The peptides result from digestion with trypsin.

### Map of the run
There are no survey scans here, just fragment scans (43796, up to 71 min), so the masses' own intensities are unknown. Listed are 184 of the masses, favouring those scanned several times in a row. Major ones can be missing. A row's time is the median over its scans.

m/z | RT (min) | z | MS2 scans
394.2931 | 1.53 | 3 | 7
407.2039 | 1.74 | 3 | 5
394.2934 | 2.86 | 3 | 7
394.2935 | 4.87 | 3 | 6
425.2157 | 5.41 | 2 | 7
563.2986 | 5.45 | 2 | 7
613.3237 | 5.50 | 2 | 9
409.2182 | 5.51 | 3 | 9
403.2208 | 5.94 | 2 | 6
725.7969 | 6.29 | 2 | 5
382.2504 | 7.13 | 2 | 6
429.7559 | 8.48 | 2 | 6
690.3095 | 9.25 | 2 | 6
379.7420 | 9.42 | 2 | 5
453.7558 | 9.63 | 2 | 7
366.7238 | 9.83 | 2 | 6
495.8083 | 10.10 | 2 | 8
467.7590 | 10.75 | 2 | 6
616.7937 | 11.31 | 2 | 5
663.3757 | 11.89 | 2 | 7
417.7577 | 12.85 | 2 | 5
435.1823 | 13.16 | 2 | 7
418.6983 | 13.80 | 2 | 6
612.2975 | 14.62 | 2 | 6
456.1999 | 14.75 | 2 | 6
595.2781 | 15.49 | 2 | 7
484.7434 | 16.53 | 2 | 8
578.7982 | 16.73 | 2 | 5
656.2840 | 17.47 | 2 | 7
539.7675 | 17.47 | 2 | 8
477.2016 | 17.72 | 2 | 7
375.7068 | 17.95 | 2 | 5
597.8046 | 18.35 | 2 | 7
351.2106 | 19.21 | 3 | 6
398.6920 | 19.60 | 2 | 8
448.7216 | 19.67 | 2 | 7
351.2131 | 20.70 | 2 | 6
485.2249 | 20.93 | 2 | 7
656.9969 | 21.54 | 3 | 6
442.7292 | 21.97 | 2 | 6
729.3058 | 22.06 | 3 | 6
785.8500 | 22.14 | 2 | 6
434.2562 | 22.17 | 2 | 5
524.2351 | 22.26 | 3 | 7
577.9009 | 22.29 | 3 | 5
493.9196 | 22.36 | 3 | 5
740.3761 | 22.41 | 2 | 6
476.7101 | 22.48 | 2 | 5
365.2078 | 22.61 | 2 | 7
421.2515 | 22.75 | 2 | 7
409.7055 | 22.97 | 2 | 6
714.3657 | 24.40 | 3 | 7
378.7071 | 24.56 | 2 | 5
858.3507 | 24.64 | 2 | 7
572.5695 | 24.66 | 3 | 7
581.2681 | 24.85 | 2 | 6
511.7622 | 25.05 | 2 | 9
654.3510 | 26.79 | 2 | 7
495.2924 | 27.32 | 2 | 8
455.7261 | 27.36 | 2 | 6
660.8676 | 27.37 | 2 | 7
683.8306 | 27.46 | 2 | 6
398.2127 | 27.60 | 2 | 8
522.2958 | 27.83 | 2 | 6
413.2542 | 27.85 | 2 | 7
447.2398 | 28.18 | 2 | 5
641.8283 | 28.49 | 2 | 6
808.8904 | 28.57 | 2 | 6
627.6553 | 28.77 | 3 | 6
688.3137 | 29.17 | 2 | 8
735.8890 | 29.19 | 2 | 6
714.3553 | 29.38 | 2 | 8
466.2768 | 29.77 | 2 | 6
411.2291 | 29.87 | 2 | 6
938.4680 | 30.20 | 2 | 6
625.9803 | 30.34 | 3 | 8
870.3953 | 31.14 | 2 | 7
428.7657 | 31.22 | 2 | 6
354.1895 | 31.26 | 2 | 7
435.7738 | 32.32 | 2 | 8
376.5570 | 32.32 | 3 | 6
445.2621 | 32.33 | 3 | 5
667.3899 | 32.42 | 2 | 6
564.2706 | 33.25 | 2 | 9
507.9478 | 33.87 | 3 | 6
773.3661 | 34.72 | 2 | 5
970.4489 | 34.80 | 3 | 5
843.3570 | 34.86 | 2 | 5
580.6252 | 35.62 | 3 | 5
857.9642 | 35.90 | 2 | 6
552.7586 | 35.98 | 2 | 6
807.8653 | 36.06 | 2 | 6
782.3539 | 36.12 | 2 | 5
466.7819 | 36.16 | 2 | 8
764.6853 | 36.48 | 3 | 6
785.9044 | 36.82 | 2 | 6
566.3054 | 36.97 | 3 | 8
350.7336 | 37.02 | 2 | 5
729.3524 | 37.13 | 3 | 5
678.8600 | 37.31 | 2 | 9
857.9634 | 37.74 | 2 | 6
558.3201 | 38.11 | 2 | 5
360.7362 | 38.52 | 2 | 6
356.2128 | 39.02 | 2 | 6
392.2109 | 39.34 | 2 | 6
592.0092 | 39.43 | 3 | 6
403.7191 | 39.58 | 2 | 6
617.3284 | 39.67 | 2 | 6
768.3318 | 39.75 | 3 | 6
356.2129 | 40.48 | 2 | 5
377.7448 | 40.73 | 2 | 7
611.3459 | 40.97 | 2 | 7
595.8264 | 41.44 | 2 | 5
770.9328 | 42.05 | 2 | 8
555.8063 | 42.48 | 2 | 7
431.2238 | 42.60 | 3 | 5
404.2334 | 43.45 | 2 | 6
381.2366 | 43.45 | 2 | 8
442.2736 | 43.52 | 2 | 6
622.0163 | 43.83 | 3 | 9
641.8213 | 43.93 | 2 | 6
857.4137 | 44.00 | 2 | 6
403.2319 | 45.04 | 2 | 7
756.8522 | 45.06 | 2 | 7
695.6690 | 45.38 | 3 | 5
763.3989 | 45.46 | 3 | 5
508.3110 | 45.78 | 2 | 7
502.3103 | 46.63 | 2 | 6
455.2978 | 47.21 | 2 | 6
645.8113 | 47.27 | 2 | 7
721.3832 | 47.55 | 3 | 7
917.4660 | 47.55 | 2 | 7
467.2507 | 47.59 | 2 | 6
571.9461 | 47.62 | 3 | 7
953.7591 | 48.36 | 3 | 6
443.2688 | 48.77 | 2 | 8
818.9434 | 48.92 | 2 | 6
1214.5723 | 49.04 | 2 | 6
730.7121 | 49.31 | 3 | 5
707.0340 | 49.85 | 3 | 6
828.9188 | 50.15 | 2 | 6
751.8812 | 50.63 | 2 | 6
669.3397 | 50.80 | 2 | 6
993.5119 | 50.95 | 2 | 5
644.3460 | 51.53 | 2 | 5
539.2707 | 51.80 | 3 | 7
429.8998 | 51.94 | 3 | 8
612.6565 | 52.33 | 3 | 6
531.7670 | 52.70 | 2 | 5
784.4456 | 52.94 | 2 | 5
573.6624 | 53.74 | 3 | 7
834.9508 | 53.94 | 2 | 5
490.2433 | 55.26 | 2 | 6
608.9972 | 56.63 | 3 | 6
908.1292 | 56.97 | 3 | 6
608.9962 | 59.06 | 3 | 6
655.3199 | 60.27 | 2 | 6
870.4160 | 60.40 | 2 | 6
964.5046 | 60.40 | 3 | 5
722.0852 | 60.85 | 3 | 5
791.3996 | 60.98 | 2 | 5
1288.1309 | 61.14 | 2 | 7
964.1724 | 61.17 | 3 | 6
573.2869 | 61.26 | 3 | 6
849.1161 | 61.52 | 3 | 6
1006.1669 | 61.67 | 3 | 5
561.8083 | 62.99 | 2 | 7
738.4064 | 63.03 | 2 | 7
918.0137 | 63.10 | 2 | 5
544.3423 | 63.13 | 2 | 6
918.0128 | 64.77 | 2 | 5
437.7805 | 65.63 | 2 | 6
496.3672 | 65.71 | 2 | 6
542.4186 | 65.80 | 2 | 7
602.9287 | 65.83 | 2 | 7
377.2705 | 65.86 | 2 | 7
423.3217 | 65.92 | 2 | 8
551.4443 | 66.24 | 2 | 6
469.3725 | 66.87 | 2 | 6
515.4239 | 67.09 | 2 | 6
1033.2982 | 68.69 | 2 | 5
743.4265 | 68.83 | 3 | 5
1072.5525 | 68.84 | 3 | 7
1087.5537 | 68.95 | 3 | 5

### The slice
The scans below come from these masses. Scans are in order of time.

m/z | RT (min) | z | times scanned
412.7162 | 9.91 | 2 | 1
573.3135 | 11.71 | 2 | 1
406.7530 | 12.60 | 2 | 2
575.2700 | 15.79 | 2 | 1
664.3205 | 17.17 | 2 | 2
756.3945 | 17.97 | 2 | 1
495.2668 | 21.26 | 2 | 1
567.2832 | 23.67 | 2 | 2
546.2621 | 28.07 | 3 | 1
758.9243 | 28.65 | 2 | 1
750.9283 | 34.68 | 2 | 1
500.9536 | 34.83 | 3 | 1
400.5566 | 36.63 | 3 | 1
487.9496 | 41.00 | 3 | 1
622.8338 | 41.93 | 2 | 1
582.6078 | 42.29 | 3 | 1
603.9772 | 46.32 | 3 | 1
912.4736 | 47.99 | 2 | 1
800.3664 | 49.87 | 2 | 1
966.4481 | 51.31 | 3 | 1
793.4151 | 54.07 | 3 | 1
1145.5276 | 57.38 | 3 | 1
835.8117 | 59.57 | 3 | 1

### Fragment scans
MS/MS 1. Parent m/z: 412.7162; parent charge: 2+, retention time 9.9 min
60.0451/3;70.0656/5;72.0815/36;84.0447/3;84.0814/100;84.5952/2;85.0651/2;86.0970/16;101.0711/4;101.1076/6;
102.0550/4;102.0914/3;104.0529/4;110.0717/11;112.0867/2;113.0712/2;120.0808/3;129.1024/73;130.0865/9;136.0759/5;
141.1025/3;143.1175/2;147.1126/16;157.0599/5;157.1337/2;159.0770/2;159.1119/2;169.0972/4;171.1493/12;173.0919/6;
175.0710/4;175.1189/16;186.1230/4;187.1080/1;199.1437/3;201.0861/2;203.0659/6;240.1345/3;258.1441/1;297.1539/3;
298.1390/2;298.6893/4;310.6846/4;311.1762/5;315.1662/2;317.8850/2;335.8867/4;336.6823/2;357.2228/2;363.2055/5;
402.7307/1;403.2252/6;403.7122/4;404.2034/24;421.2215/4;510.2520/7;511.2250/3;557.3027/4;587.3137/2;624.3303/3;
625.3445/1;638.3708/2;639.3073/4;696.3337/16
Assignments: none made
Likeliest peptide: unassigned

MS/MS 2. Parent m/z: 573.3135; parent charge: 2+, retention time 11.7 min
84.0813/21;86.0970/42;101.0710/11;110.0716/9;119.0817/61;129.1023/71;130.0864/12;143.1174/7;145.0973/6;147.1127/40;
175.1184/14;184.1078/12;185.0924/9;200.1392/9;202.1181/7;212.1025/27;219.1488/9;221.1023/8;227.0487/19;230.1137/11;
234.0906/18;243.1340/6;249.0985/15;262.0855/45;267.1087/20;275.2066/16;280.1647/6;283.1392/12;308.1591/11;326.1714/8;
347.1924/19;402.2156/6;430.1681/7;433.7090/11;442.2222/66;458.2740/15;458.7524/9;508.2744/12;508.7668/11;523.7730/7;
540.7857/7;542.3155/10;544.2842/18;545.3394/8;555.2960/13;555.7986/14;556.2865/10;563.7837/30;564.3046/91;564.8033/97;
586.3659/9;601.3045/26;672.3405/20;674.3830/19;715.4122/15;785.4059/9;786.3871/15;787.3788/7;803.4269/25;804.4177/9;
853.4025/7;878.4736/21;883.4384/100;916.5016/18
Assignments: 147.1127 -> y1, 275.2066 -> y2, 545.3394 -> y5, 674.3830 -> y6, 803.4269 -> y7, 402.2156 -> y7^2, 916.5016 -> y8, 458.7524 -> y8^2, 230.1137 -> b2, 129.1023 -> y1-H2O, 130.0864 -> y1-NH3, 785.4059 -> y7-H2O, 786.3871 -> y7-NH3, 212.1025 -> b2-H2O, 326.1714 -> b3-NH3, 853.4025 -> b8-H2O, 101.0710 -> a1, 202.1181 -> a2, 564.3046 -> prec-H2O^2, 564.8033 -> prec-NH3^2, 84.0813 -> imm K-NH3, 86.0970 -> imm L/I
Likeliest peptide: QTIEENGVKK [firm, 99%]
Probably co-isolated: EHYEKPSVR (2+), giving 175.1184 -> y1, 267.1087 -> b2, 430.1681 -> b3, 458.2740 -> y4, 586.3659 -> y5, 715.4122 -> y6, 878.4736 -> y7

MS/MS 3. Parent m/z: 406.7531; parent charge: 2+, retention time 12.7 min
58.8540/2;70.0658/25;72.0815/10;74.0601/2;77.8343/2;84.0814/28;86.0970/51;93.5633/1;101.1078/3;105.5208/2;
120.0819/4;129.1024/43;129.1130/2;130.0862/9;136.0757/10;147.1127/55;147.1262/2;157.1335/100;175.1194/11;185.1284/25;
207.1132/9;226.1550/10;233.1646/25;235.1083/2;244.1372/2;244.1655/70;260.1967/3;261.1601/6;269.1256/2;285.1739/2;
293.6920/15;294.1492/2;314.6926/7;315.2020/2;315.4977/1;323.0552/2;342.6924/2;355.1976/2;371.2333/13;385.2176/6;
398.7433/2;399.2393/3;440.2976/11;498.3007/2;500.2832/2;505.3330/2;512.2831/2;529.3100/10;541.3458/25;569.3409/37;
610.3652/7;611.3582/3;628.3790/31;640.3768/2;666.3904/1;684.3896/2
Assignments: 147.1127 -> y1, 244.1655 -> y2, 529.3100 -> y4, 628.3790 -> y5, 314.6926 -> y5^2, 371.2333 -> y6^2, 185.1284 -> b2, 440.2976 -> b4, 569.3409 -> b5, 285.1739 -> b5^2, 666.3904 -> b6, 129.1024 -> y1-H2O, 130.0862 -> y1-NH3, 226.1550 -> y2-H2O, 355.1976 -> y3-H2O, 512.2831 -> y4-NH3, 610.3652 -> y5-H2O, 157.1335 -> a2, 541.3458 -> a5, 385.2176 -> internal-VRE, 498.3007 -> internal-IVRE, 70.0658 -> imm P, 72.0815 -> imm V, 84.0814 -> imm K-NH3, 86.0970 -> imm L/I, 101.1078 -> imm K, 129.1130 -> imm R
Likeliest peptide: AIVREPK [firm, 98%]

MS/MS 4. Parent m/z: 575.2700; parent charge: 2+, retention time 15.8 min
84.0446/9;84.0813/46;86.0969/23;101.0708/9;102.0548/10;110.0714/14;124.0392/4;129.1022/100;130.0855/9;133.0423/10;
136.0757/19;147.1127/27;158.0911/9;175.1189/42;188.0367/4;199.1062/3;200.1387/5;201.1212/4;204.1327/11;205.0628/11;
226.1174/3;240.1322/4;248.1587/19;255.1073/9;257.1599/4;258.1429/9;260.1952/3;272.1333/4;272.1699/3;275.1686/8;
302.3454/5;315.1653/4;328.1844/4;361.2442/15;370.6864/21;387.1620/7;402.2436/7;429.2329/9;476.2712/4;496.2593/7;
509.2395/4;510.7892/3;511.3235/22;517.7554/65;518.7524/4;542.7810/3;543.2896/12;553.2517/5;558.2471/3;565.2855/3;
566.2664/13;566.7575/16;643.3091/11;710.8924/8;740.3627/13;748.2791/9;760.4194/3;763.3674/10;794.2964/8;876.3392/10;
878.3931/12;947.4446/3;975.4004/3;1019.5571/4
Assignments: 175.1189 -> y1, 402.2436 -> y3, 763.3674 -> y6, 878.3931 -> y7, 517.7554 -> y8^2, 272.1333 -> b2, 387.1620 -> b3, 748.2791 -> b6, 876.3392 -> b7, 975.4004 -> b8, 158.0911 -> y1-NH3, 257.1599 -> y2-NH3, 509.2395 -> y8-NH3^2, 255.1073 -> b2-NH3, 566.2664 -> prec-H2O^2, 566.7575 -> prec-NH3^2, 84.0446 -> imm E-H2O, 101.0708 -> imm Q, 102.0548 -> imm E
Likeliest peptide: DRDTMEQVR [firm, 99%]

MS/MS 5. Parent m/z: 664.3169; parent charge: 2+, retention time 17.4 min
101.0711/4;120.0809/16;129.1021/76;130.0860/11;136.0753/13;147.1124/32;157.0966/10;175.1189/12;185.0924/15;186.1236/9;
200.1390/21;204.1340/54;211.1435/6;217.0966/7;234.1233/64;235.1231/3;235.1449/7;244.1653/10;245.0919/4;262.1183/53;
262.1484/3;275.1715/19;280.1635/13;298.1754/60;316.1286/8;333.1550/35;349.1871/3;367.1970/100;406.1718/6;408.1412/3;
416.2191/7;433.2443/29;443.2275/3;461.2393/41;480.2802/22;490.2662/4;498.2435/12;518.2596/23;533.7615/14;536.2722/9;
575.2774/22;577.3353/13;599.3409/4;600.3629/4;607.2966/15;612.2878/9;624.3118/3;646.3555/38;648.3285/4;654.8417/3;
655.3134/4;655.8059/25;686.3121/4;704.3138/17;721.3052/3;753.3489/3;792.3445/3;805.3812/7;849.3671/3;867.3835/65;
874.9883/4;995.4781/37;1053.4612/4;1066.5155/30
Assignments: 147.1124 -> y1, 204.1340 -> y2, 275.1715 -> y3, 518.2596 -> y5, 575.2774 -> y6, 704.3138 -> y7, 867.3835 -> y8, 995.4781 -> y9, 498.2435 -> y9^2, 1066.5155 -> y10, 533.7615 -> y10^2, 607.2966 -> y11^2, 262.1183 -> b2, 333.1550 -> b3, 624.3118 -> b5, 753.3489 -> b6, 1053.4612 -> b9, 129.1021 -> y1-H2O, 130.0860 -> y1-NH3, 186.1236 -> y2-H2O, 686.3121 -> y7-H2O, 849.3671 -> y8-H2O, 245.0919 -> b2-NH3, 316.1286 -> b3-NH3, 234.1233 -> a2, 655.3134 -> prec-H2O^2, 655.8059 -> prec-NH3^2, 200.1390 -> internal-AK, 120.0809 -> imm F, 136.0753 -> imm Y
Likeliest peptide: NFAKYEGNEAGK [firm, 99%]

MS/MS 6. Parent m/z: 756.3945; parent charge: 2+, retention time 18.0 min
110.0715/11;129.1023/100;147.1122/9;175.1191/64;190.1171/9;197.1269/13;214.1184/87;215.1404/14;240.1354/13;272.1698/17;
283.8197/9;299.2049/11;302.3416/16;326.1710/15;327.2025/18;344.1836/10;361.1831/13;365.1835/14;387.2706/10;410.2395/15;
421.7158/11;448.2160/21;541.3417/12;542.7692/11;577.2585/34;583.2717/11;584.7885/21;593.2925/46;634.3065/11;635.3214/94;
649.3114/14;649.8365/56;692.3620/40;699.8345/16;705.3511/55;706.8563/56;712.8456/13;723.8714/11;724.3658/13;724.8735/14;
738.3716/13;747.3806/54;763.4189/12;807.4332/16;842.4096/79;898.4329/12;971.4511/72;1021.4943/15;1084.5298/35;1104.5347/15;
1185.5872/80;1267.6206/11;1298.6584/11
Assignments: 175.1191 -> y1, 361.1831 -> y3, 448.2160 -> y4, 577.2585 -> y5, 705.3511 -> y6, 842.4096 -> y7, 421.7158 -> y7^2, 971.4511 -> y8, 1084.5298 -> y9, 542.7692 -> y9^2, 1185.5872 -> y10, 593.2925 -> y10^2, 1298.6584 -> y11, 649.8365 -> y11^2, 706.8563 -> y12^2, 214.1184 -> b2, 327.2025 -> b3, 541.3417 -> b5, 807.4332 -> b7, 584.7885 -> y10-NH3^2, 410.2395 -> b4-H2O, 299.2049 -> a3, 747.3806 -> prec-H2O^2, 197.1269 -> internal-IT-H2O, 215.1404 -> internal-IT, 326.1710 -> internal-TLE-H2O, 344.1836 -> internal-TLE, 110.0715 -> imm H
Likeliest peptide: VNITLEHKESGER [firm, 99%]

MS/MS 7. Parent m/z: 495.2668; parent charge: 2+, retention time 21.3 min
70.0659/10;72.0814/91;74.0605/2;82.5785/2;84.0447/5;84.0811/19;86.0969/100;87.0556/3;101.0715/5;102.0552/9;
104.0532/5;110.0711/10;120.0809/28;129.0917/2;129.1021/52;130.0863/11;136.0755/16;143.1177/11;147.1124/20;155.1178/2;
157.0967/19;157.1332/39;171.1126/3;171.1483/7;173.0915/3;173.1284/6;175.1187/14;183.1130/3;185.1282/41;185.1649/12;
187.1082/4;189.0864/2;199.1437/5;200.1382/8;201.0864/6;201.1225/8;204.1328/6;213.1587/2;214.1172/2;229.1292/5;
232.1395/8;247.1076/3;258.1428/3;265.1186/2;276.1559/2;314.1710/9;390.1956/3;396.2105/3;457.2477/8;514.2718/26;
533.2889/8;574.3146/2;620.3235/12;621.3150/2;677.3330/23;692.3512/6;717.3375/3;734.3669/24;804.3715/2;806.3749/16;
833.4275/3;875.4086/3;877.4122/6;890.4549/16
Assignments: 147.1124 -> y1, 276.1559 -> y2, 533.2889 -> y5, 620.3235 -> y6, 734.3669 -> y7, 833.4275 -> y8, 890.4549 -> y9, 157.0967 -> b2, 457.2477 -> b5, 130.0863 -> y1-NH3, 258.1428 -> y2-H2O, 717.3375 -> y7-NH3, 129.1021 -> a2, 173.1284 -> internal-SL-CO, 183.1130 -> internal-SL-H2O, 201.1225 -> internal-SL, 214.1172 -> internal-VN, 72.0814 -> imm V, 84.0447 -> imm E-H2O, 84.0811 -> imm K-NH3, 86.0969 -> imm L/I, 87.0556 -> imm N, 102.0552 -> imm E
Likeliest peptide: VGVNSGSLEK [firm, 99%]
Probably co-isolated: LAEYGPQGR (2+), giving 175.1187 -> y1, 185.1282 -> b2, 232.1395 -> y2, 314.1710 -> b3, 514.2718 -> y5, 677.3330 -> y6, 806.3749 -> y7, 877.4122 -> y8

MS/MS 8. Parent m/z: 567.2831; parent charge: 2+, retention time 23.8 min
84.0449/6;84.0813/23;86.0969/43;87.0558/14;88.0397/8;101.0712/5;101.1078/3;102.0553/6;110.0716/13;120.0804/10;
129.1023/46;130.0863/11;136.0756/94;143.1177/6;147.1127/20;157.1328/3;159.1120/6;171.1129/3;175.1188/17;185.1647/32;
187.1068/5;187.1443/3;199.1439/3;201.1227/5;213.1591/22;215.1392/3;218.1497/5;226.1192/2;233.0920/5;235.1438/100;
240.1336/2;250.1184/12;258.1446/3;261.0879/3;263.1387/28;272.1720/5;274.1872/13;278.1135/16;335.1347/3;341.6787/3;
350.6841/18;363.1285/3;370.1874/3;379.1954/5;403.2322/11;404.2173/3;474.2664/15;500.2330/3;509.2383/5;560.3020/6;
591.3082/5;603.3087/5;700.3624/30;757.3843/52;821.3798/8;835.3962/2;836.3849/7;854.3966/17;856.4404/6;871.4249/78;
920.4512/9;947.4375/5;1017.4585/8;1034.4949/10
Assignments: 175.1188 -> y1, 274.1872 -> y2, 403.2322 -> y3, 474.2664 -> y4, 603.3087 -> y5, 700.3624 -> y6, 350.6841 -> y6^2, 757.3843 -> y7, 379.1954 -> y7^2, 871.4249 -> y8, 1034.4949 -> y9, 263.1387 -> b2, 341.6787 -> y6-H2O^2, 370.1874 -> y7-H2O^2, 854.3966 -> y8-NH3, 1017.4585 -> y9-NH3, 509.2383 -> y9-NH3^2, 235.1438 -> a2, 250.1184 -> internal-YN-CO, 278.1135 -> internal-YN, 335.1347 -> internal-YNG, 84.0449 -> imm E-H2O, 87.0558 -> imm N, 102.0553 -> imm E, 136.0756 -> imm Y
Likeliest peptide: VYNGPEAEVR [firm, 99%]

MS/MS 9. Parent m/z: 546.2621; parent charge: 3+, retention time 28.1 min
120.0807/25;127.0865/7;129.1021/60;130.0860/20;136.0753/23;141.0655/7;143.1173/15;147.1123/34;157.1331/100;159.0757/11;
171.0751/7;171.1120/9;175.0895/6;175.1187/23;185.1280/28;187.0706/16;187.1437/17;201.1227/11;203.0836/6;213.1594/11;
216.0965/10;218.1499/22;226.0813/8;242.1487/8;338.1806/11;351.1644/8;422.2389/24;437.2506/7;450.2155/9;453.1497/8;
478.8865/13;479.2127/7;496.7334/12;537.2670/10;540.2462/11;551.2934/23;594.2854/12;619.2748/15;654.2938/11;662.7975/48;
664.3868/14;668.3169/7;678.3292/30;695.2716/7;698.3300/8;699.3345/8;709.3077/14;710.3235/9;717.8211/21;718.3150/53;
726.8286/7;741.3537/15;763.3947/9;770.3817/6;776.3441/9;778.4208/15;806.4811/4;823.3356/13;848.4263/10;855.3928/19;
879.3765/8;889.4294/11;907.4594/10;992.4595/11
Assignments: 147.1123 -> y1, 218.1499 -> y2, 422.2389 -> y4, 537.2670 -> y5, 594.2854 -> y6, 741.3537 -> y7, 855.3928 -> y8, 992.4595 -> y9, 496.7334 -> y9^2, 540.2462 -> y10^2, 619.2748 -> y12^2, 662.7975 -> y13^2, 726.8286 -> y14^2, 185.1280 -> b2, 710.3235 -> b14^2, 129.1021 -> y1-H2O, 130.0860 -> y1-NH3, 201.1227 -> y2-NH3, 654.2938 -> y13-NH3^2, 717.8211 -> y14-H2O^2, 718.3150 -> y14-NH3^2, 157.1331 -> a2, 141.0655 -> internal-GT-H2O, 159.0757 -> internal-GT, 216.0965 -> internal-QS, 242.1487 -> internal-LQ, 120.0807 -> imm F
Likeliest peptide: ALQSGTSHNFGDGFAK [firm, 99%]

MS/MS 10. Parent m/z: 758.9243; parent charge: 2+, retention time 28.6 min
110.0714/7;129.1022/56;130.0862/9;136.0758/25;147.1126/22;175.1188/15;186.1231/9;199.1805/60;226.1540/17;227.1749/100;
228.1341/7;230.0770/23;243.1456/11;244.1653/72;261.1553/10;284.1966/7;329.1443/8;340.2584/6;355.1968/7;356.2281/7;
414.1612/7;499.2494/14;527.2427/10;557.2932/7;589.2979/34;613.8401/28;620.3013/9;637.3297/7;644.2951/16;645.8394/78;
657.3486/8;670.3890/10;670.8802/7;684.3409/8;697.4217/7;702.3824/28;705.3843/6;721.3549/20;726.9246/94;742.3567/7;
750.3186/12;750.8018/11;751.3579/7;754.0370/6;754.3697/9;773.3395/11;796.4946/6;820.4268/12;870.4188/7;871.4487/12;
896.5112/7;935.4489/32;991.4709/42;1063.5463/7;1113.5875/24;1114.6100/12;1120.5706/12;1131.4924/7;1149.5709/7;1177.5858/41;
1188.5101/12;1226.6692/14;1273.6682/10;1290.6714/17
Assignments: 147.1126 -> y1, 244.1653 -> y2, 620.3013 -> y5, 721.3549 -> y6, 820.4268 -> y7, 935.4489 -> y8, 1063.5463 -> y9, 1120.5706 -> y10, 1177.5858 -> y11, 589.2979 -> y11^2, 1290.6714 -> y12, 645.8394 -> y12^2, 702.3824 -> y13^2, 227.1749 -> b2, 340.2584 -> b3, 697.4217 -> b7, 796.4946 -> b8, 129.1022 -> y1-H2O, 130.0862 -> y1-NH3, 226.1540 -> y2-H2O, 355.1968 -> y3-NH3, 871.4487 -> y8-CH4SO, 1113.5875 -> y11-CH4SO, 1226.6692 -> y12-CH4SO, 613.8401 -> y12-CH4SO^2, 637.3297 -> y12-NH3^2, 199.1805 -> a2, 726.9246 -> prec-CH4SO^2, 186.1231 -> internal-GK, 228.1341 -> internal-IGG, 243.1456 -> internal-GGK, 284.1966 -> internal-LIG, 356.2281 -> internal-IGGK
Likeliest peptide: ILIGGKDVTTM(ox)QPK [firm, 99%]

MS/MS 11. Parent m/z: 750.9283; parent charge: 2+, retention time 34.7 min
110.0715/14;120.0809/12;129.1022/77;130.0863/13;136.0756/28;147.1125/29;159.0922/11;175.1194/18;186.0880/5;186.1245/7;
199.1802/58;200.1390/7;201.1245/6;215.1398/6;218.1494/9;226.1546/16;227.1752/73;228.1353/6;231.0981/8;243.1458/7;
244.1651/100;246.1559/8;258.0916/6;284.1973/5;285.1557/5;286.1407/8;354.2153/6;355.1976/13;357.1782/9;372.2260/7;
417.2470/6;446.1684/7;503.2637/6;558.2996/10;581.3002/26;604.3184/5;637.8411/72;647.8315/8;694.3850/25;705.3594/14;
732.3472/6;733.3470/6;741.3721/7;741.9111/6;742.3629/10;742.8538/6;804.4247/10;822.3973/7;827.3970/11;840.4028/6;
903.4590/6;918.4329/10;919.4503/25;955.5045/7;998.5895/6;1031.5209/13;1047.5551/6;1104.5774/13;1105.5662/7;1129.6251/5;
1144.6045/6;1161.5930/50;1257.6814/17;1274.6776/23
Compared with scan 10, the neutral mass is about 15.99 Da lighter. Recurring here: scan 10's b2, y1 and y2. Shifted by that mass: that scan's y5 to 604.3184, y6 to 705.3594, y7 to 804.4247, y8 to 919.4503, y9 to 1047.5551.
Assignments: 147.1125 -> y1, 244.1651 -> y2, 372.2260 -> y3, 503.2637 -> y4, 604.3184 -> y5, 705.3594 -> y6, 804.4247 -> y7, 919.4503 -> y8, 1047.5551 -> y9, 1104.5774 -> y10, 1161.5930 -> y11, 581.3002 -> y11^2, 1274.6776 -> y12, 637.8411 -> y12^2, 694.3850 -> y13^2, 227.1752 -> b2, 998.5895 -> b10, 1129.6251 -> b11, 1257.6814 -> b12, 129.1022 -> y1-H2O, 130.0863 -> y1-NH3, 226.1546 -> y2-H2O, 354.2153 -> y3-H2O, 355.1976 -> y3-NH3, 199.1802 -> a2, 186.1245 -> internal-GK, 201.1245 -> internal-VT, 228.1353 -> internal-IGG, 243.1458 -> internal-GGK, 284.1973 -> internal-LIG
Likeliest peptide: ILIGGKDVTTMQPK [firm, 99%]

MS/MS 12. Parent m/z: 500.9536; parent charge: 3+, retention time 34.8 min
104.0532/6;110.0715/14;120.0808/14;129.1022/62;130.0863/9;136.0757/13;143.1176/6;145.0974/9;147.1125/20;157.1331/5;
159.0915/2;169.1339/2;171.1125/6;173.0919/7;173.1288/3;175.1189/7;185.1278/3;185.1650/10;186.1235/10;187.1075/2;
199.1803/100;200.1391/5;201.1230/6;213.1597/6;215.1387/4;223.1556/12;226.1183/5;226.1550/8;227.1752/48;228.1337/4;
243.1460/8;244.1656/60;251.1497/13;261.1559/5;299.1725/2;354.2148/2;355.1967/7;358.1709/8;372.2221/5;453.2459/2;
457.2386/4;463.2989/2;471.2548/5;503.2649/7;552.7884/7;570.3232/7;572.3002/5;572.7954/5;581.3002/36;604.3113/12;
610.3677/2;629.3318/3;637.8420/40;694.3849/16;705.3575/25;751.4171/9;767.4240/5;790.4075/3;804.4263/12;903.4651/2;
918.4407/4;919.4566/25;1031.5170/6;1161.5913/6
Same neutral mass as scan 11, in a different charge state and at about the same time. Shared peaks include scan 11's y5, y6, y7, y8, y11, y11^2, y12^2 and y13^2.
Assignments: 147.1125 -> y1, 244.1656 -> y2, 372.2221 -> y3, 503.2649 -> y4, 604.3113 -> y5, 705.3575 -> y6, 804.4263 -> y7, 919.4566 -> y8, 552.7884 -> y10^2, 1161.5913 -> y11, 581.3002 -> y11^2, 637.8420 -> y12^2, 694.3849 -> y13^2, 227.1752 -> b2, 129.1022 -> y1-H2O, 130.0863 -> y1-NH3, 226.1550 -> y2-H2O, 354.2148 -> y3-H2O, 355.1967 -> y3-NH3, 572.3002 -> y11-H2O^2, 629.3318 -> y12-NH3^2, 199.1803 -> a2, 143.1176 -> internal-IG-CO, 171.1125 -> internal-IG, 173.1288 -> internal-VT-CO, 186.1235 -> internal-GK, 201.1230 -> internal-VT, 226.1183 -> internal-QP, 228.1337 -> internal-IGG, 243.1460 -> internal-GGK, 358.1709 -> internal-GGKD, 104.0532 -> imm M
Likeliest peptide: ILIGGKDVTTMQPK [firm, 99%]

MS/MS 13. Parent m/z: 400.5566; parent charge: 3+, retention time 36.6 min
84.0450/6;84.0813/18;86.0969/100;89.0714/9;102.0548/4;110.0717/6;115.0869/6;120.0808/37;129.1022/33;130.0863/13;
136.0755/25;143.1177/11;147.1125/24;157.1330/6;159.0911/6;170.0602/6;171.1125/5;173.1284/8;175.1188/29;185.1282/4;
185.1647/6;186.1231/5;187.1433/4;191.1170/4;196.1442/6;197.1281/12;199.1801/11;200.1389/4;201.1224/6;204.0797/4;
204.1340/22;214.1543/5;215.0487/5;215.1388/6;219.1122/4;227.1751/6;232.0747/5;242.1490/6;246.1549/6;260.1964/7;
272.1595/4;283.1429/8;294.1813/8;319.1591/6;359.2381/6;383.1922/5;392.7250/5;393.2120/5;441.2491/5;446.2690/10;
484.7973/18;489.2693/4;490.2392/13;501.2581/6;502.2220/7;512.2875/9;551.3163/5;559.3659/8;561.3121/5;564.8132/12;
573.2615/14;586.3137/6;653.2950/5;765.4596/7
Assignments: 147.1125 -> y1, 204.1340 -> y2, 319.1591 -> y3, 489.2693 -> y5, 586.3137 -> y6, 484.7973 -> y9^2, 564.8132 -> y10^2, 232.0747 -> b2, 501.2581 -> b4, 441.2491 -> b8^2, 129.1022 -> y1-H2O, 130.0863 -> y1-NH3, 186.1231 -> y2-H2O, 204.0797 -> a2, 383.1922 -> internal-PGID, 84.0813 -> imm K-NH3, 86.0969 -> imm L/I
Likeliest peptide: AC(cam)LRLPGIDGK [firm, 99%]

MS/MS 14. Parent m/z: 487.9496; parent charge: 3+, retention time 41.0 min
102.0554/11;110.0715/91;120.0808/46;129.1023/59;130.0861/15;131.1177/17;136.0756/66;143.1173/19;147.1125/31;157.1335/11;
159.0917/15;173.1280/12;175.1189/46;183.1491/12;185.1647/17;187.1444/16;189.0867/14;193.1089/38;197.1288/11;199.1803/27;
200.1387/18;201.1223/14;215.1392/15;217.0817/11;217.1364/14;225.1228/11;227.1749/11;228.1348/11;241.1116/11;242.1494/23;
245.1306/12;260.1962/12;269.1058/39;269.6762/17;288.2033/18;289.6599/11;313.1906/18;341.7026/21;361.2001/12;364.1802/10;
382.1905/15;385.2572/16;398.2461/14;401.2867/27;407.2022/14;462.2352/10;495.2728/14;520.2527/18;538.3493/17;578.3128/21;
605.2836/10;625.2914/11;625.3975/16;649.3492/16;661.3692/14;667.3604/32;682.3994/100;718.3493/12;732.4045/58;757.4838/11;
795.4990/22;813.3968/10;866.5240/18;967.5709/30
Assignments: 175.1189 -> y1, 288.2033 -> y2, 401.2867 -> y3, 538.3493 -> y4, 269.6762 -> y4^2, 313.1906 -> y5^2, 682.3994 -> y6, 341.7026 -> y6^2, 398.2461 -> y7^2, 866.5240 -> y8, 967.5709 -> y9, 269.1058 -> b2, 382.1905 -> b3, 495.2728 -> b4, 667.3604 -> b6, 364.1802 -> b3-H2O, 578.3128 -> b5-H2O, 289.6599 -> b5-H2O^2, 649.3492 -> b6-H2O, 241.1116 -> a2, 187.1444 -> internal-IT-CO, 197.1288 -> internal-IT-H2O, 199.1803 -> internal-LI-CO, 215.1392 -> internal-IT, 217.1364 -> internal-ML-CO, 227.1749 -> internal-LI, 242.1494 -> internal-AIG, 245.1306 -> internal-ML, 110.0715 -> imm H
Likeliest peptide: HMLITAIGSHIIR [firm, 99%]

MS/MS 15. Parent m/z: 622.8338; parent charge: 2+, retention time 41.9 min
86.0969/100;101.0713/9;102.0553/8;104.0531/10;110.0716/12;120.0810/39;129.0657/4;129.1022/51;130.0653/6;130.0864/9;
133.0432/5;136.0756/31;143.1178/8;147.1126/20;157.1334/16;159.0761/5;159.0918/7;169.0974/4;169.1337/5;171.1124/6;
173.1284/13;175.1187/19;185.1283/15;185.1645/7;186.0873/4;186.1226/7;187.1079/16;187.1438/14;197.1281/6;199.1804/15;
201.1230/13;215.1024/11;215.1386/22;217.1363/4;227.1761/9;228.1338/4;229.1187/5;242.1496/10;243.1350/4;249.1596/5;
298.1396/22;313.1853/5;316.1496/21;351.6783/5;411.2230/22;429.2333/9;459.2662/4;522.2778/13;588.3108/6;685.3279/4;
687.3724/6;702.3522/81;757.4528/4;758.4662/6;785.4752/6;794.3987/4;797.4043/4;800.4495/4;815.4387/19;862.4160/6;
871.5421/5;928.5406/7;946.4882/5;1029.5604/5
Assignments: 175.1187 -> y1, 702.3522 -> y7, 351.6783 -> y7^2, 815.4387 -> y8, 1029.5604 -> y10, 215.1024 -> b2, 316.1496 -> b3, 429.2333 -> b4, 685.3279 -> y7-NH3, 298.1396 -> b3-H2O, 411.2230 -> b4-H2O, 187.1079 -> a2, 101.0713 -> internal-GA-CO, 129.0657 -> internal-GA, 173.1284 -> internal-VT-CO, 187.1438 -> internal-TL-CO, 197.1281 -> internal-TL-H2O, 199.1804 -> internal-LL-CO, 201.1230 -> internal-VT, 215.1386 -> internal-TL, 227.1761 -> internal-LL, 86.0969 -> imm L/I
Likeliest peptide: DVTLLPNTSGAR selected as M+1 [fair, 70%]

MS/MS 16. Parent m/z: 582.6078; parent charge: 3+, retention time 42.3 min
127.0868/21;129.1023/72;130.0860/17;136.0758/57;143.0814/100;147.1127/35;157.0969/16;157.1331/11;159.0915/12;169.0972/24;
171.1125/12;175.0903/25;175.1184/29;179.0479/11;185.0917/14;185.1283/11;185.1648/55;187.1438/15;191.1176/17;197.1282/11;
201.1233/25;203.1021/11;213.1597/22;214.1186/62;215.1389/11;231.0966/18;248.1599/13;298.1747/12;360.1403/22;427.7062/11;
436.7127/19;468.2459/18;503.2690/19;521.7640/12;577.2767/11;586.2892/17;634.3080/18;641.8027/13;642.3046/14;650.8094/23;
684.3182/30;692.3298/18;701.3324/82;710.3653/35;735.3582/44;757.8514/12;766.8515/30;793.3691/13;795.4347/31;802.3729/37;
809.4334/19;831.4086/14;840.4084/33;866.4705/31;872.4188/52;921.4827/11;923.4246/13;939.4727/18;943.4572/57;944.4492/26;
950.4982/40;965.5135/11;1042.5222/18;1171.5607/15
Assignments: 175.1184 -> y1, 503.2690 -> y4, 634.3080 -> y5, 735.3582 -> y6, 872.4188 -> y7, 436.7127 -> y7^2, 943.4572 -> y8, 1042.5222 -> y9, 521.7640 -> y9^2, 1171.5607 -> y10, 586.2892 -> y10^2, 650.8094 -> y11^2, 701.3324 -> y12^2, 766.8515 -> y13^2, 802.3729 -> y14^2, 143.0814 -> b2, 214.1186 -> b3, 427.7062 -> y7-H2O^2, 577.2767 -> y10-H2O^2, 641.8027 -> y11-H2O^2, 692.3298 -> y12-H2O^2, 757.8514 -> y13-H2O^2, 793.3691 -> y14-H2O^2, 171.1125 -> internal-VA, 203.1021 -> internal-TE-CO, 231.0966 -> internal-TE, 360.1403 -> internal-TEE, 159.0915 -> imm W, 642.3046 -> y11-H2O^2 isotope
Likeliest peptide: AAAMTEEVAHTMWAAR [firm, 99%]

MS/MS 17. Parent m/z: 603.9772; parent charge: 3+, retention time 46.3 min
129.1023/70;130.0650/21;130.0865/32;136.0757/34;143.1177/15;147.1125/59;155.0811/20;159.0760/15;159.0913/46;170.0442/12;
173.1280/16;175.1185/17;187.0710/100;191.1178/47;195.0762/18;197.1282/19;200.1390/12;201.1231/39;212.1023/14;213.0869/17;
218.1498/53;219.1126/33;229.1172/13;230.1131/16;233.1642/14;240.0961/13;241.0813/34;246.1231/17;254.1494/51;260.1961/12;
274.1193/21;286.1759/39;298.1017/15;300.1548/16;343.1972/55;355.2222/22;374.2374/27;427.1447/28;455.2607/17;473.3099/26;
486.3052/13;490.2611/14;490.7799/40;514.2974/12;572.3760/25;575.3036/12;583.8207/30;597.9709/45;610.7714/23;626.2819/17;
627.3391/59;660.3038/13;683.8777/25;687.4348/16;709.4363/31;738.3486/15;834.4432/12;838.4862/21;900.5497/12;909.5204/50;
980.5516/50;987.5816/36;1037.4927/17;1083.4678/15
Assignments: 147.1125 -> y1, 218.1498 -> y2, 374.2374 -> y4, 473.3099 -> y5, 572.3760 -> y6, 709.4363 -> y7, 355.2222 -> y7^2, 838.4862 -> y8, 909.5204 -> y9, 455.2607 -> y9^2, 980.5516 -> y10, 490.7799 -> y10^2, 583.8207 -> y11^2, 627.3391 -> y12^2, 683.8777 -> y13^2, 129.1023 -> y1-H2O, 130.0865 -> y1-NH3, 200.1390 -> y2-H2O, 201.1231 -> y2-NH3, 575.3036 -> y11-NH3^2, 240.0961 -> b2-H2O, 241.0813 -> b2-NH3, 298.1017 -> b3-NH3, 427.1447 -> b4-NH3, 626.2819 -> b6-H2O, 1083.4678 -> b10-H2O, 610.7714 -> b11-H2O^2, 660.3038 -> b12-H2O^2, 738.3486 -> b14-H2O^2, 230.1131 -> a2, 597.9709 -> prec-H2O^3, 159.0760 -> internal-EG-CO, 187.0710 -> internal-EG, 246.1231 -> internal-SW-CO, 274.1193 -> internal-SW, 300.1548 -> internal-GEL, 159.0913 -> imm W
Likeliest peptide: QEGELSWAAEHVVGVAK [firm, 99%]

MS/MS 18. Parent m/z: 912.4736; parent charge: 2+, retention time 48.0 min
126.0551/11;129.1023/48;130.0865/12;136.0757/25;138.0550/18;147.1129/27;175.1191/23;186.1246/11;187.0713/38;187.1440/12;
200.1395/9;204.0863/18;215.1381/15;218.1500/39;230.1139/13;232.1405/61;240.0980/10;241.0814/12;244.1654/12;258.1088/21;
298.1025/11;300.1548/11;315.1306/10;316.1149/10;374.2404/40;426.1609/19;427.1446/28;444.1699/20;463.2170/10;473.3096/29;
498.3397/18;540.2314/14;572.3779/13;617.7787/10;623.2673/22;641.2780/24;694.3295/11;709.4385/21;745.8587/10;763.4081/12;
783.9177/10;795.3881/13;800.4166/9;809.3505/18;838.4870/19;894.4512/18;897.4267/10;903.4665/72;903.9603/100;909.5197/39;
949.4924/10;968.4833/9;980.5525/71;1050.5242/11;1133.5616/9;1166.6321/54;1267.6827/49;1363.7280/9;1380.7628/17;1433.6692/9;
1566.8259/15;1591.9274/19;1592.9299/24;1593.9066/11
Assignments: none made
Likeliest peptide: no reliable match

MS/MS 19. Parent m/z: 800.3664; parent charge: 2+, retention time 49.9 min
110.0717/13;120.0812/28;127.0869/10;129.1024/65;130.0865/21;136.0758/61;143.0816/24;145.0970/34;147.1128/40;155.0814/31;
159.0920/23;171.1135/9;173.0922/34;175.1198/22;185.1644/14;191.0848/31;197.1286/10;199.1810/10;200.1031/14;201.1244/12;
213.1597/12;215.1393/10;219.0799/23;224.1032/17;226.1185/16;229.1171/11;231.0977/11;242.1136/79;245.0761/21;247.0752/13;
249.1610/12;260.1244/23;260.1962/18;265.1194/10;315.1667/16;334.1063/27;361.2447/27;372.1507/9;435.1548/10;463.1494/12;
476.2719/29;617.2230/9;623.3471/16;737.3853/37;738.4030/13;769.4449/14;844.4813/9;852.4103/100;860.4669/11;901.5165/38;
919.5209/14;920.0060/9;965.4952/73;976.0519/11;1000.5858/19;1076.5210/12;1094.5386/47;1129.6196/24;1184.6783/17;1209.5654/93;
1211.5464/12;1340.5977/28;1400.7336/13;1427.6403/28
Assignments: 147.1128 -> y1, 260.1962 -> y2, 361.2447 -> y3, 476.2719 -> y4, 737.3853 -> y6, 852.4103 -> y7, 965.4952 -> y8, 1094.5386 -> y9, 1209.5654 -> y10, 1340.5977 -> y11, 1427.6403 -> y12, 173.0922 -> b2, 260.1244 -> b3, 129.1024 -> y1-H2O, 130.0865 -> y1-NH3, 1076.5210 -> y9-H2O, 155.0814 -> b2-H2O, 242.1136 -> b3-H2O, 617.2230 -> b6-H2O, 145.0970 -> a2, 191.0848 -> internal-SM-CO, 197.1286 -> internal-TL-H2O, 201.1244 -> internal-ID-CO, 215.1393 -> internal-TL, 219.0799 -> internal-SM, 229.1171 -> internal-ID, 245.0761 -> internal-DE, 247.0752 -> internal-MD, 334.1063 -> internal-SMD, 435.1548 -> internal-TSMD, 463.1494 -> internal-SMDE, 120.0812 -> imm F
Likeliest peptide: ATSMDEIDNFDTLK [firm, 99%]

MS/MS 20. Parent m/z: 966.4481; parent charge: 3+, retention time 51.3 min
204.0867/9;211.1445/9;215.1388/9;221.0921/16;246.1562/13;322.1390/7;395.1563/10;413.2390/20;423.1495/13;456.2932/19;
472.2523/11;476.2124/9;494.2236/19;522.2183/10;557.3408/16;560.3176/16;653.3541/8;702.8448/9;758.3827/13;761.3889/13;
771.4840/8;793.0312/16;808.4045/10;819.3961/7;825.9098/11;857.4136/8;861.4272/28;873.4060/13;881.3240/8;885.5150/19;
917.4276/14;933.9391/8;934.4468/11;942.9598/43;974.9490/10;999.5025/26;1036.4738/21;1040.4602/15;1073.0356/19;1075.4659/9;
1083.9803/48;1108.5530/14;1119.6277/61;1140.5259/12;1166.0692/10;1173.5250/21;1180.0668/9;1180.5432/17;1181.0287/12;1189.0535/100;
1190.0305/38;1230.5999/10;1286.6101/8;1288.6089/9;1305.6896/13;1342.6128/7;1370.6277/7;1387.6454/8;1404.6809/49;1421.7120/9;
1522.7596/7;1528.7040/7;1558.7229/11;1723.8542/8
Assignments: 246.1562 -> y2, 456.2932 -> y4, 557.3408 -> y5, 885.5150 -> y8, 1119.6277 -> y10, 560.3176 -> y10^2, 1305.6896 -> y12, 653.3541 -> y12^2, 761.3889 -> y14^2, 825.9098 -> y15^2, 861.4272 -> y16^2, 221.0921 -> b2, 322.1390 -> b3, 413.2390 -> internal-TITP
Likeliest peptide: GYTDEEAFIFAETDGEPHNTITPIAR selected as M+3 [good, 90%]

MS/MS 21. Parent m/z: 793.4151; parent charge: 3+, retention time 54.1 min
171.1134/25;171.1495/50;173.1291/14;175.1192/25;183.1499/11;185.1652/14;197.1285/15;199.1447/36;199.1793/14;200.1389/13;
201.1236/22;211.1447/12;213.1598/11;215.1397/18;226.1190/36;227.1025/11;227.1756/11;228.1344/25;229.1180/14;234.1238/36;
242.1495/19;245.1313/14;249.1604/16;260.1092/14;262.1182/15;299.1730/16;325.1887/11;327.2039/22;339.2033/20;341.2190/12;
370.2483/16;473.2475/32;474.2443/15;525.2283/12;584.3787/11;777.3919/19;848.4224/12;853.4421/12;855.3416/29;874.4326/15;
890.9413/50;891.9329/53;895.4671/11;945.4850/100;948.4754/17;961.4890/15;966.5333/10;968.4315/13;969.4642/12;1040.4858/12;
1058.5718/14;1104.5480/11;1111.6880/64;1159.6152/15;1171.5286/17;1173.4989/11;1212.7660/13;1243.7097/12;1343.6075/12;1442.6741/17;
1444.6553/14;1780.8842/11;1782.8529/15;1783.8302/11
Assignments: 175.1192 -> y1, 1040.4858 -> y8, 1171.5286 -> y9, 1442.6741 -> y12, 1780.8842 -> y15, 890.9413 -> y15^2, 199.1447 -> b2, 327.2039 -> b4, 171.1495 -> a2
Likeliest peptide: VVAGIGVPQITAVMDC(cam)YEVAKR selected as M+2 [good, 85%]

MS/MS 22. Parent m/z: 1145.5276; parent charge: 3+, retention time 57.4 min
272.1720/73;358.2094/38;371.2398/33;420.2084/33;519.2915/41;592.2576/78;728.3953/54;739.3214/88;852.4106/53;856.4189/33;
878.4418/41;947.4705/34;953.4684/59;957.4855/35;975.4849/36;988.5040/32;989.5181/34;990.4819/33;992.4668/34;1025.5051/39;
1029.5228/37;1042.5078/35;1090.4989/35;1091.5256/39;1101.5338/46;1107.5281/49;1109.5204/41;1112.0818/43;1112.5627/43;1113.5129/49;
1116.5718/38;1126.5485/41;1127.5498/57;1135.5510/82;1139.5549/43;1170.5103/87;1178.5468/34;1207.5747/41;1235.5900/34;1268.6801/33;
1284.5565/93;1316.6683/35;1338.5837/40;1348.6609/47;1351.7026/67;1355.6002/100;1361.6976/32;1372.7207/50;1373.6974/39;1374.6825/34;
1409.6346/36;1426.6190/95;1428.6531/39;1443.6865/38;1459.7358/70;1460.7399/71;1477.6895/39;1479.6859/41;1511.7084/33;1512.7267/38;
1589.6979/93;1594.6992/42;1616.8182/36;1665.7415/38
Assignments: 420.2084 -> y4, 592.2576 -> y6, 739.3214 -> y7, 852.4106 -> y8, 953.4684 -> y9, 1170.5103 -> y11, 1284.5565 -> y12, 1355.6002 -> y13, 1426.6190 -> y14, 1589.6979 -> y15, 519.2915 -> b5, 878.4418 -> b8, 992.4668 -> b9, 1235.5900 -> b11, 1511.7084 -> b13, 1338.5837 -> y13-NH3, 1090.4989 -> y20-H2O^2
Likeliest peptide: GKVSFPFDNGWYLNAFYAANGC(cam)TIFGDGTDK selected as M+2 [good, 90%]; GKVSFPFDNGWYLN(deam)AFYAANGC(cam)TIFGDGTDK selected as M+1 [speculative, 5%]
The 1 Da shift has two readings: isotope or deamidation.

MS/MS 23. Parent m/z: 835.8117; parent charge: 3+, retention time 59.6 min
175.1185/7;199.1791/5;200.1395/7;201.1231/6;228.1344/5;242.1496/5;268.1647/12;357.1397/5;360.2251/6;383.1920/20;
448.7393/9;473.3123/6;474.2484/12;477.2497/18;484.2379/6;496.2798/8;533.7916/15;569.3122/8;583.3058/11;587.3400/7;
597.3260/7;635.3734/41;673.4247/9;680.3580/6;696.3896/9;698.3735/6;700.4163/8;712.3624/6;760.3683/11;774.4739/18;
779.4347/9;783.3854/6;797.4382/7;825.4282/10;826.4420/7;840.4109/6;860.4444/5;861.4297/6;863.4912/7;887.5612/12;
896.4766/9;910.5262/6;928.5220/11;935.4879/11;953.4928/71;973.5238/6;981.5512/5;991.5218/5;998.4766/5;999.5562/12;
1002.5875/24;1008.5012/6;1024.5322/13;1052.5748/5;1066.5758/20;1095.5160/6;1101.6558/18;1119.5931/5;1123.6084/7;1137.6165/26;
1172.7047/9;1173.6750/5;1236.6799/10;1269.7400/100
Assignments: 360.2251 -> y4, 473.3123 -> y5, 673.4247 -> y7, 774.4739 -> y8, 887.5612 -> y9, 1002.5875 -> y10, 1101.6558 -> y11, 1172.7047 -> y12, 1269.7400 -> y13, 635.3734 -> y13^2, 484.2379 -> b5, 597.3260 -> b6, 696.3896 -> b7, 825.4282 -> b8, 896.4766 -> b9, 953.4928 -> b10, 1066.5758 -> b11, 1137.6165 -> b12, 1236.6799 -> b13, 200.1395 -> y2-H2O, 201.1231 -> y2-NH3, 935.4879 -> b10-H2O, 1119.5931 -> b12-H2O, 797.4382 -> a8, 242.1496 -> internal-AGI, 268.1647 -> internal-AVP, 383.1920 -> internal-PAVD, 496.2798 -> internal-PAVDL, 583.3058 -> internal-PSADLV
Likeliest peptide: LPSADLVEAGIAVPAVDLTTVIAAAK [firm, 98%]

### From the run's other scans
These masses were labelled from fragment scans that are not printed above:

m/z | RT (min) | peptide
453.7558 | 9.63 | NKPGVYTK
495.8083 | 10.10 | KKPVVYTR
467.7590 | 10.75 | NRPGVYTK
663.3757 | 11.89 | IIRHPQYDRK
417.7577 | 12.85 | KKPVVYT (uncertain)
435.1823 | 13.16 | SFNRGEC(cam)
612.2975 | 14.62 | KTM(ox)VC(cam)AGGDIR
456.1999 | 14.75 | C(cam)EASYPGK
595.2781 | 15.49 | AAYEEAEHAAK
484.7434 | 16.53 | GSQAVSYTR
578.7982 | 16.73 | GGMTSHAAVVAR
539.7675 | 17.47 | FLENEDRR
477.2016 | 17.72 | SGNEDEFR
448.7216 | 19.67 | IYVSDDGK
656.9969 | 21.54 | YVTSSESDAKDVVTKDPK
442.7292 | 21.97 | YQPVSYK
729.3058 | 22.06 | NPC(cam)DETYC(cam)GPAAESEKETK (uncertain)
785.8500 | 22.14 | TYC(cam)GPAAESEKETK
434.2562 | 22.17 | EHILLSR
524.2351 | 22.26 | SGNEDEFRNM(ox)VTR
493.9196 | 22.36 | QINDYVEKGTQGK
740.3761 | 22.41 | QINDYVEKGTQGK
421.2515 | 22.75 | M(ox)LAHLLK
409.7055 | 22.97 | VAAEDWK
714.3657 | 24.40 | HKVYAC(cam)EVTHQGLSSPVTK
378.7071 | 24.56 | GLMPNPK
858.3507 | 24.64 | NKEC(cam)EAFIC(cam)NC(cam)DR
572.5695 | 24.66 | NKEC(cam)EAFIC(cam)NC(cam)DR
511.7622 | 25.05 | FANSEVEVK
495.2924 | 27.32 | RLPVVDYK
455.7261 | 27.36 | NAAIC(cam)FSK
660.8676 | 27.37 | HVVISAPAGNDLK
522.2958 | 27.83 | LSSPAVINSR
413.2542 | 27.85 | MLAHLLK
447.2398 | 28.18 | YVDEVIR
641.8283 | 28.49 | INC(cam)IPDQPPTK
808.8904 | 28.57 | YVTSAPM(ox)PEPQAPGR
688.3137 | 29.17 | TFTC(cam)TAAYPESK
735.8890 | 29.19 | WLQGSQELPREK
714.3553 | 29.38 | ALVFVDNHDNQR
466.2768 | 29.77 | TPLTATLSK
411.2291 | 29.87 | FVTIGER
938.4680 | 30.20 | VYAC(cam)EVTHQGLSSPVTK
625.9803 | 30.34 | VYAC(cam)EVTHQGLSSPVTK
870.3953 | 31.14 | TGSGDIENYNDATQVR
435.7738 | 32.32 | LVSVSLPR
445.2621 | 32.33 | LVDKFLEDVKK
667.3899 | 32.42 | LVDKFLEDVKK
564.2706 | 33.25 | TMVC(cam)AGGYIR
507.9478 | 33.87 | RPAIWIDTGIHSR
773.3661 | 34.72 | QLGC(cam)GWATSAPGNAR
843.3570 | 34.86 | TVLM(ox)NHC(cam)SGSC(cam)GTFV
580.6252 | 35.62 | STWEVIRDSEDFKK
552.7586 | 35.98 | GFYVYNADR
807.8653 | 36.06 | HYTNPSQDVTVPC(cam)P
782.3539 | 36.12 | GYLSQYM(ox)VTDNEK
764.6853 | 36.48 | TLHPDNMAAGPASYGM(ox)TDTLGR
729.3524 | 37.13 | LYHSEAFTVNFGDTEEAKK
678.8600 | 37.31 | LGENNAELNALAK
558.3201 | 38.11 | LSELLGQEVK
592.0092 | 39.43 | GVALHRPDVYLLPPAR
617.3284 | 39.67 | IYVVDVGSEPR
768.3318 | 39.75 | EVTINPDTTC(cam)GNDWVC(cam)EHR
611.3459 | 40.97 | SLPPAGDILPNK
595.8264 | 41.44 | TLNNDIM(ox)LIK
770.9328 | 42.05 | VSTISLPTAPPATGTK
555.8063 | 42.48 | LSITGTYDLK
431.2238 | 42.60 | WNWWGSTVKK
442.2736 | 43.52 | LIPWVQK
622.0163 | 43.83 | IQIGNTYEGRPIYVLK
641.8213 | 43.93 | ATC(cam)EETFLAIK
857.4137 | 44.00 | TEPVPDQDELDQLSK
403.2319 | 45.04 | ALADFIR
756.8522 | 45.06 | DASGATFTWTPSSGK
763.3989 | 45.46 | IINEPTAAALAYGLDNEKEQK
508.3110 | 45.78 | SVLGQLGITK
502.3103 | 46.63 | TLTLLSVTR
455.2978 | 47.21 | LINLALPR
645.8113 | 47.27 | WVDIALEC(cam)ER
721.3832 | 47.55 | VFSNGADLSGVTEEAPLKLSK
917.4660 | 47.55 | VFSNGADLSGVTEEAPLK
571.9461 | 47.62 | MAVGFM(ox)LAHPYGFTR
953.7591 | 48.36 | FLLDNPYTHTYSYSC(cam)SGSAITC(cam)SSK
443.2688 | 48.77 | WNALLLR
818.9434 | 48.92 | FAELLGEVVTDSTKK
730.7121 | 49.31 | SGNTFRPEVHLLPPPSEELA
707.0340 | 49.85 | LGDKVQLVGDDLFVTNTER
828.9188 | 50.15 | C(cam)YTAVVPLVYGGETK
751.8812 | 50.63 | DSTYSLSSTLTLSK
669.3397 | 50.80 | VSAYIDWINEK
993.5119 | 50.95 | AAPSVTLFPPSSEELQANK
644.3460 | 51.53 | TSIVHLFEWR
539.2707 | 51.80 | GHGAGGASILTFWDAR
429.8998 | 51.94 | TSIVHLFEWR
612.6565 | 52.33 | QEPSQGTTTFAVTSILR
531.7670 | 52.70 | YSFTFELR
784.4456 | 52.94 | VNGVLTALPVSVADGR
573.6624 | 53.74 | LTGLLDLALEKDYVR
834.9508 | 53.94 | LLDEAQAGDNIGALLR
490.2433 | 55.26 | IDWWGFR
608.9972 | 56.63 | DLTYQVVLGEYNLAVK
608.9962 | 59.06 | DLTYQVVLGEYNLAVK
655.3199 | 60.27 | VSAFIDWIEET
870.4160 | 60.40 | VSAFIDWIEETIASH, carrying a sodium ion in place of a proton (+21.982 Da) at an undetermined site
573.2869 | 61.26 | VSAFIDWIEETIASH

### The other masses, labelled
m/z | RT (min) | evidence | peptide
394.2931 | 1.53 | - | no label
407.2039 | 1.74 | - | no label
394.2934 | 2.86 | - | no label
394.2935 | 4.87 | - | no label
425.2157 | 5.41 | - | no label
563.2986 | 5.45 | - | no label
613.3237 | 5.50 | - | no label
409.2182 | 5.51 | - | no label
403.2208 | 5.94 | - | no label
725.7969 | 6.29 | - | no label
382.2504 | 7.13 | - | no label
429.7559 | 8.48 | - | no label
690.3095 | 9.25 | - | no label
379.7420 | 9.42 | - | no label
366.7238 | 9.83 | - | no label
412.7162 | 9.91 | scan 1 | no label
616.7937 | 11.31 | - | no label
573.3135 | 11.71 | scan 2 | QTIEENGVKK
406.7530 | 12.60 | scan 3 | AIVREPK
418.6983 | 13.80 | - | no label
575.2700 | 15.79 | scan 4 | DRDTMEQVR
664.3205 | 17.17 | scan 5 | NFAKYEGNEAGK
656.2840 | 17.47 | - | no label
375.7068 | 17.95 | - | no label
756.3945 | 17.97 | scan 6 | VNITLEHKESGER
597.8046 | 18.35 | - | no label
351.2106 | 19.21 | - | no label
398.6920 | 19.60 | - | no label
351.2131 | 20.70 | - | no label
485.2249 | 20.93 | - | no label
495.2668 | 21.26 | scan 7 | VGVNSGSLEK
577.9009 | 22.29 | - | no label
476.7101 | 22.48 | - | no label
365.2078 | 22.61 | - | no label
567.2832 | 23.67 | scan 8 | VYNGPEAEVR
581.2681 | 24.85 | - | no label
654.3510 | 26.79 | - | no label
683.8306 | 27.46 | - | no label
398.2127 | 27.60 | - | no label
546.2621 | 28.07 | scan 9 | ALQSGTSHNFGDGFAK
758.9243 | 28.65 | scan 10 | ILIGGKDVTTM(ox)QPK
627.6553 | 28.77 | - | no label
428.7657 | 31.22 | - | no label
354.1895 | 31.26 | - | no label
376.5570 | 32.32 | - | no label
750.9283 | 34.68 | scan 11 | ILIGGKDVTTMQPK
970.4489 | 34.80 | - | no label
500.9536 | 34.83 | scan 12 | ILIGGKDVTTMQPK
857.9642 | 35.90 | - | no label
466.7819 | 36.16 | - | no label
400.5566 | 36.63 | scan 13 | AC(cam)LRLPGIDGK
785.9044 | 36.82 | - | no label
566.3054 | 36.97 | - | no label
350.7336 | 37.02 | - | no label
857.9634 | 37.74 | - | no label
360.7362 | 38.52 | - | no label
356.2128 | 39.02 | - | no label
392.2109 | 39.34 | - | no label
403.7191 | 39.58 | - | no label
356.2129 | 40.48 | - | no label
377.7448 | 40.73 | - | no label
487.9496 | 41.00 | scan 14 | HMLITAIGSHIIR
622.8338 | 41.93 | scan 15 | DVTLLPNTSGAR selected as M+1 (uncertain)
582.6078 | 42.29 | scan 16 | AAAMTEEVAHTMWAAR
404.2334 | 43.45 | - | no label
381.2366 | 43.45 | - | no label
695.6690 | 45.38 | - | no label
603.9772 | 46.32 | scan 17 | QEGELSWAAEHVVGVAK
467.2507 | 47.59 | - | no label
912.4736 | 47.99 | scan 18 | no label
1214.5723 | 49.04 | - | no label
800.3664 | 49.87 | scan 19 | ATSMDEIDNFDTLK
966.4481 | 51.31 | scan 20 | GYTDEEAFIFAETDGEPHNTITPIAR selected as M+3
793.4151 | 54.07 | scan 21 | VVAGIGVPQITAVMDC(cam)YEVAKR selected as M+2
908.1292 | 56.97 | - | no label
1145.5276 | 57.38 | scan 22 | GKVSFPFDNGWYLNAFYAANGC(cam)TIFGDGTDK selected as M+2
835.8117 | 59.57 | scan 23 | LPSADLVEAGIAVPAVDLTTVIAAAK
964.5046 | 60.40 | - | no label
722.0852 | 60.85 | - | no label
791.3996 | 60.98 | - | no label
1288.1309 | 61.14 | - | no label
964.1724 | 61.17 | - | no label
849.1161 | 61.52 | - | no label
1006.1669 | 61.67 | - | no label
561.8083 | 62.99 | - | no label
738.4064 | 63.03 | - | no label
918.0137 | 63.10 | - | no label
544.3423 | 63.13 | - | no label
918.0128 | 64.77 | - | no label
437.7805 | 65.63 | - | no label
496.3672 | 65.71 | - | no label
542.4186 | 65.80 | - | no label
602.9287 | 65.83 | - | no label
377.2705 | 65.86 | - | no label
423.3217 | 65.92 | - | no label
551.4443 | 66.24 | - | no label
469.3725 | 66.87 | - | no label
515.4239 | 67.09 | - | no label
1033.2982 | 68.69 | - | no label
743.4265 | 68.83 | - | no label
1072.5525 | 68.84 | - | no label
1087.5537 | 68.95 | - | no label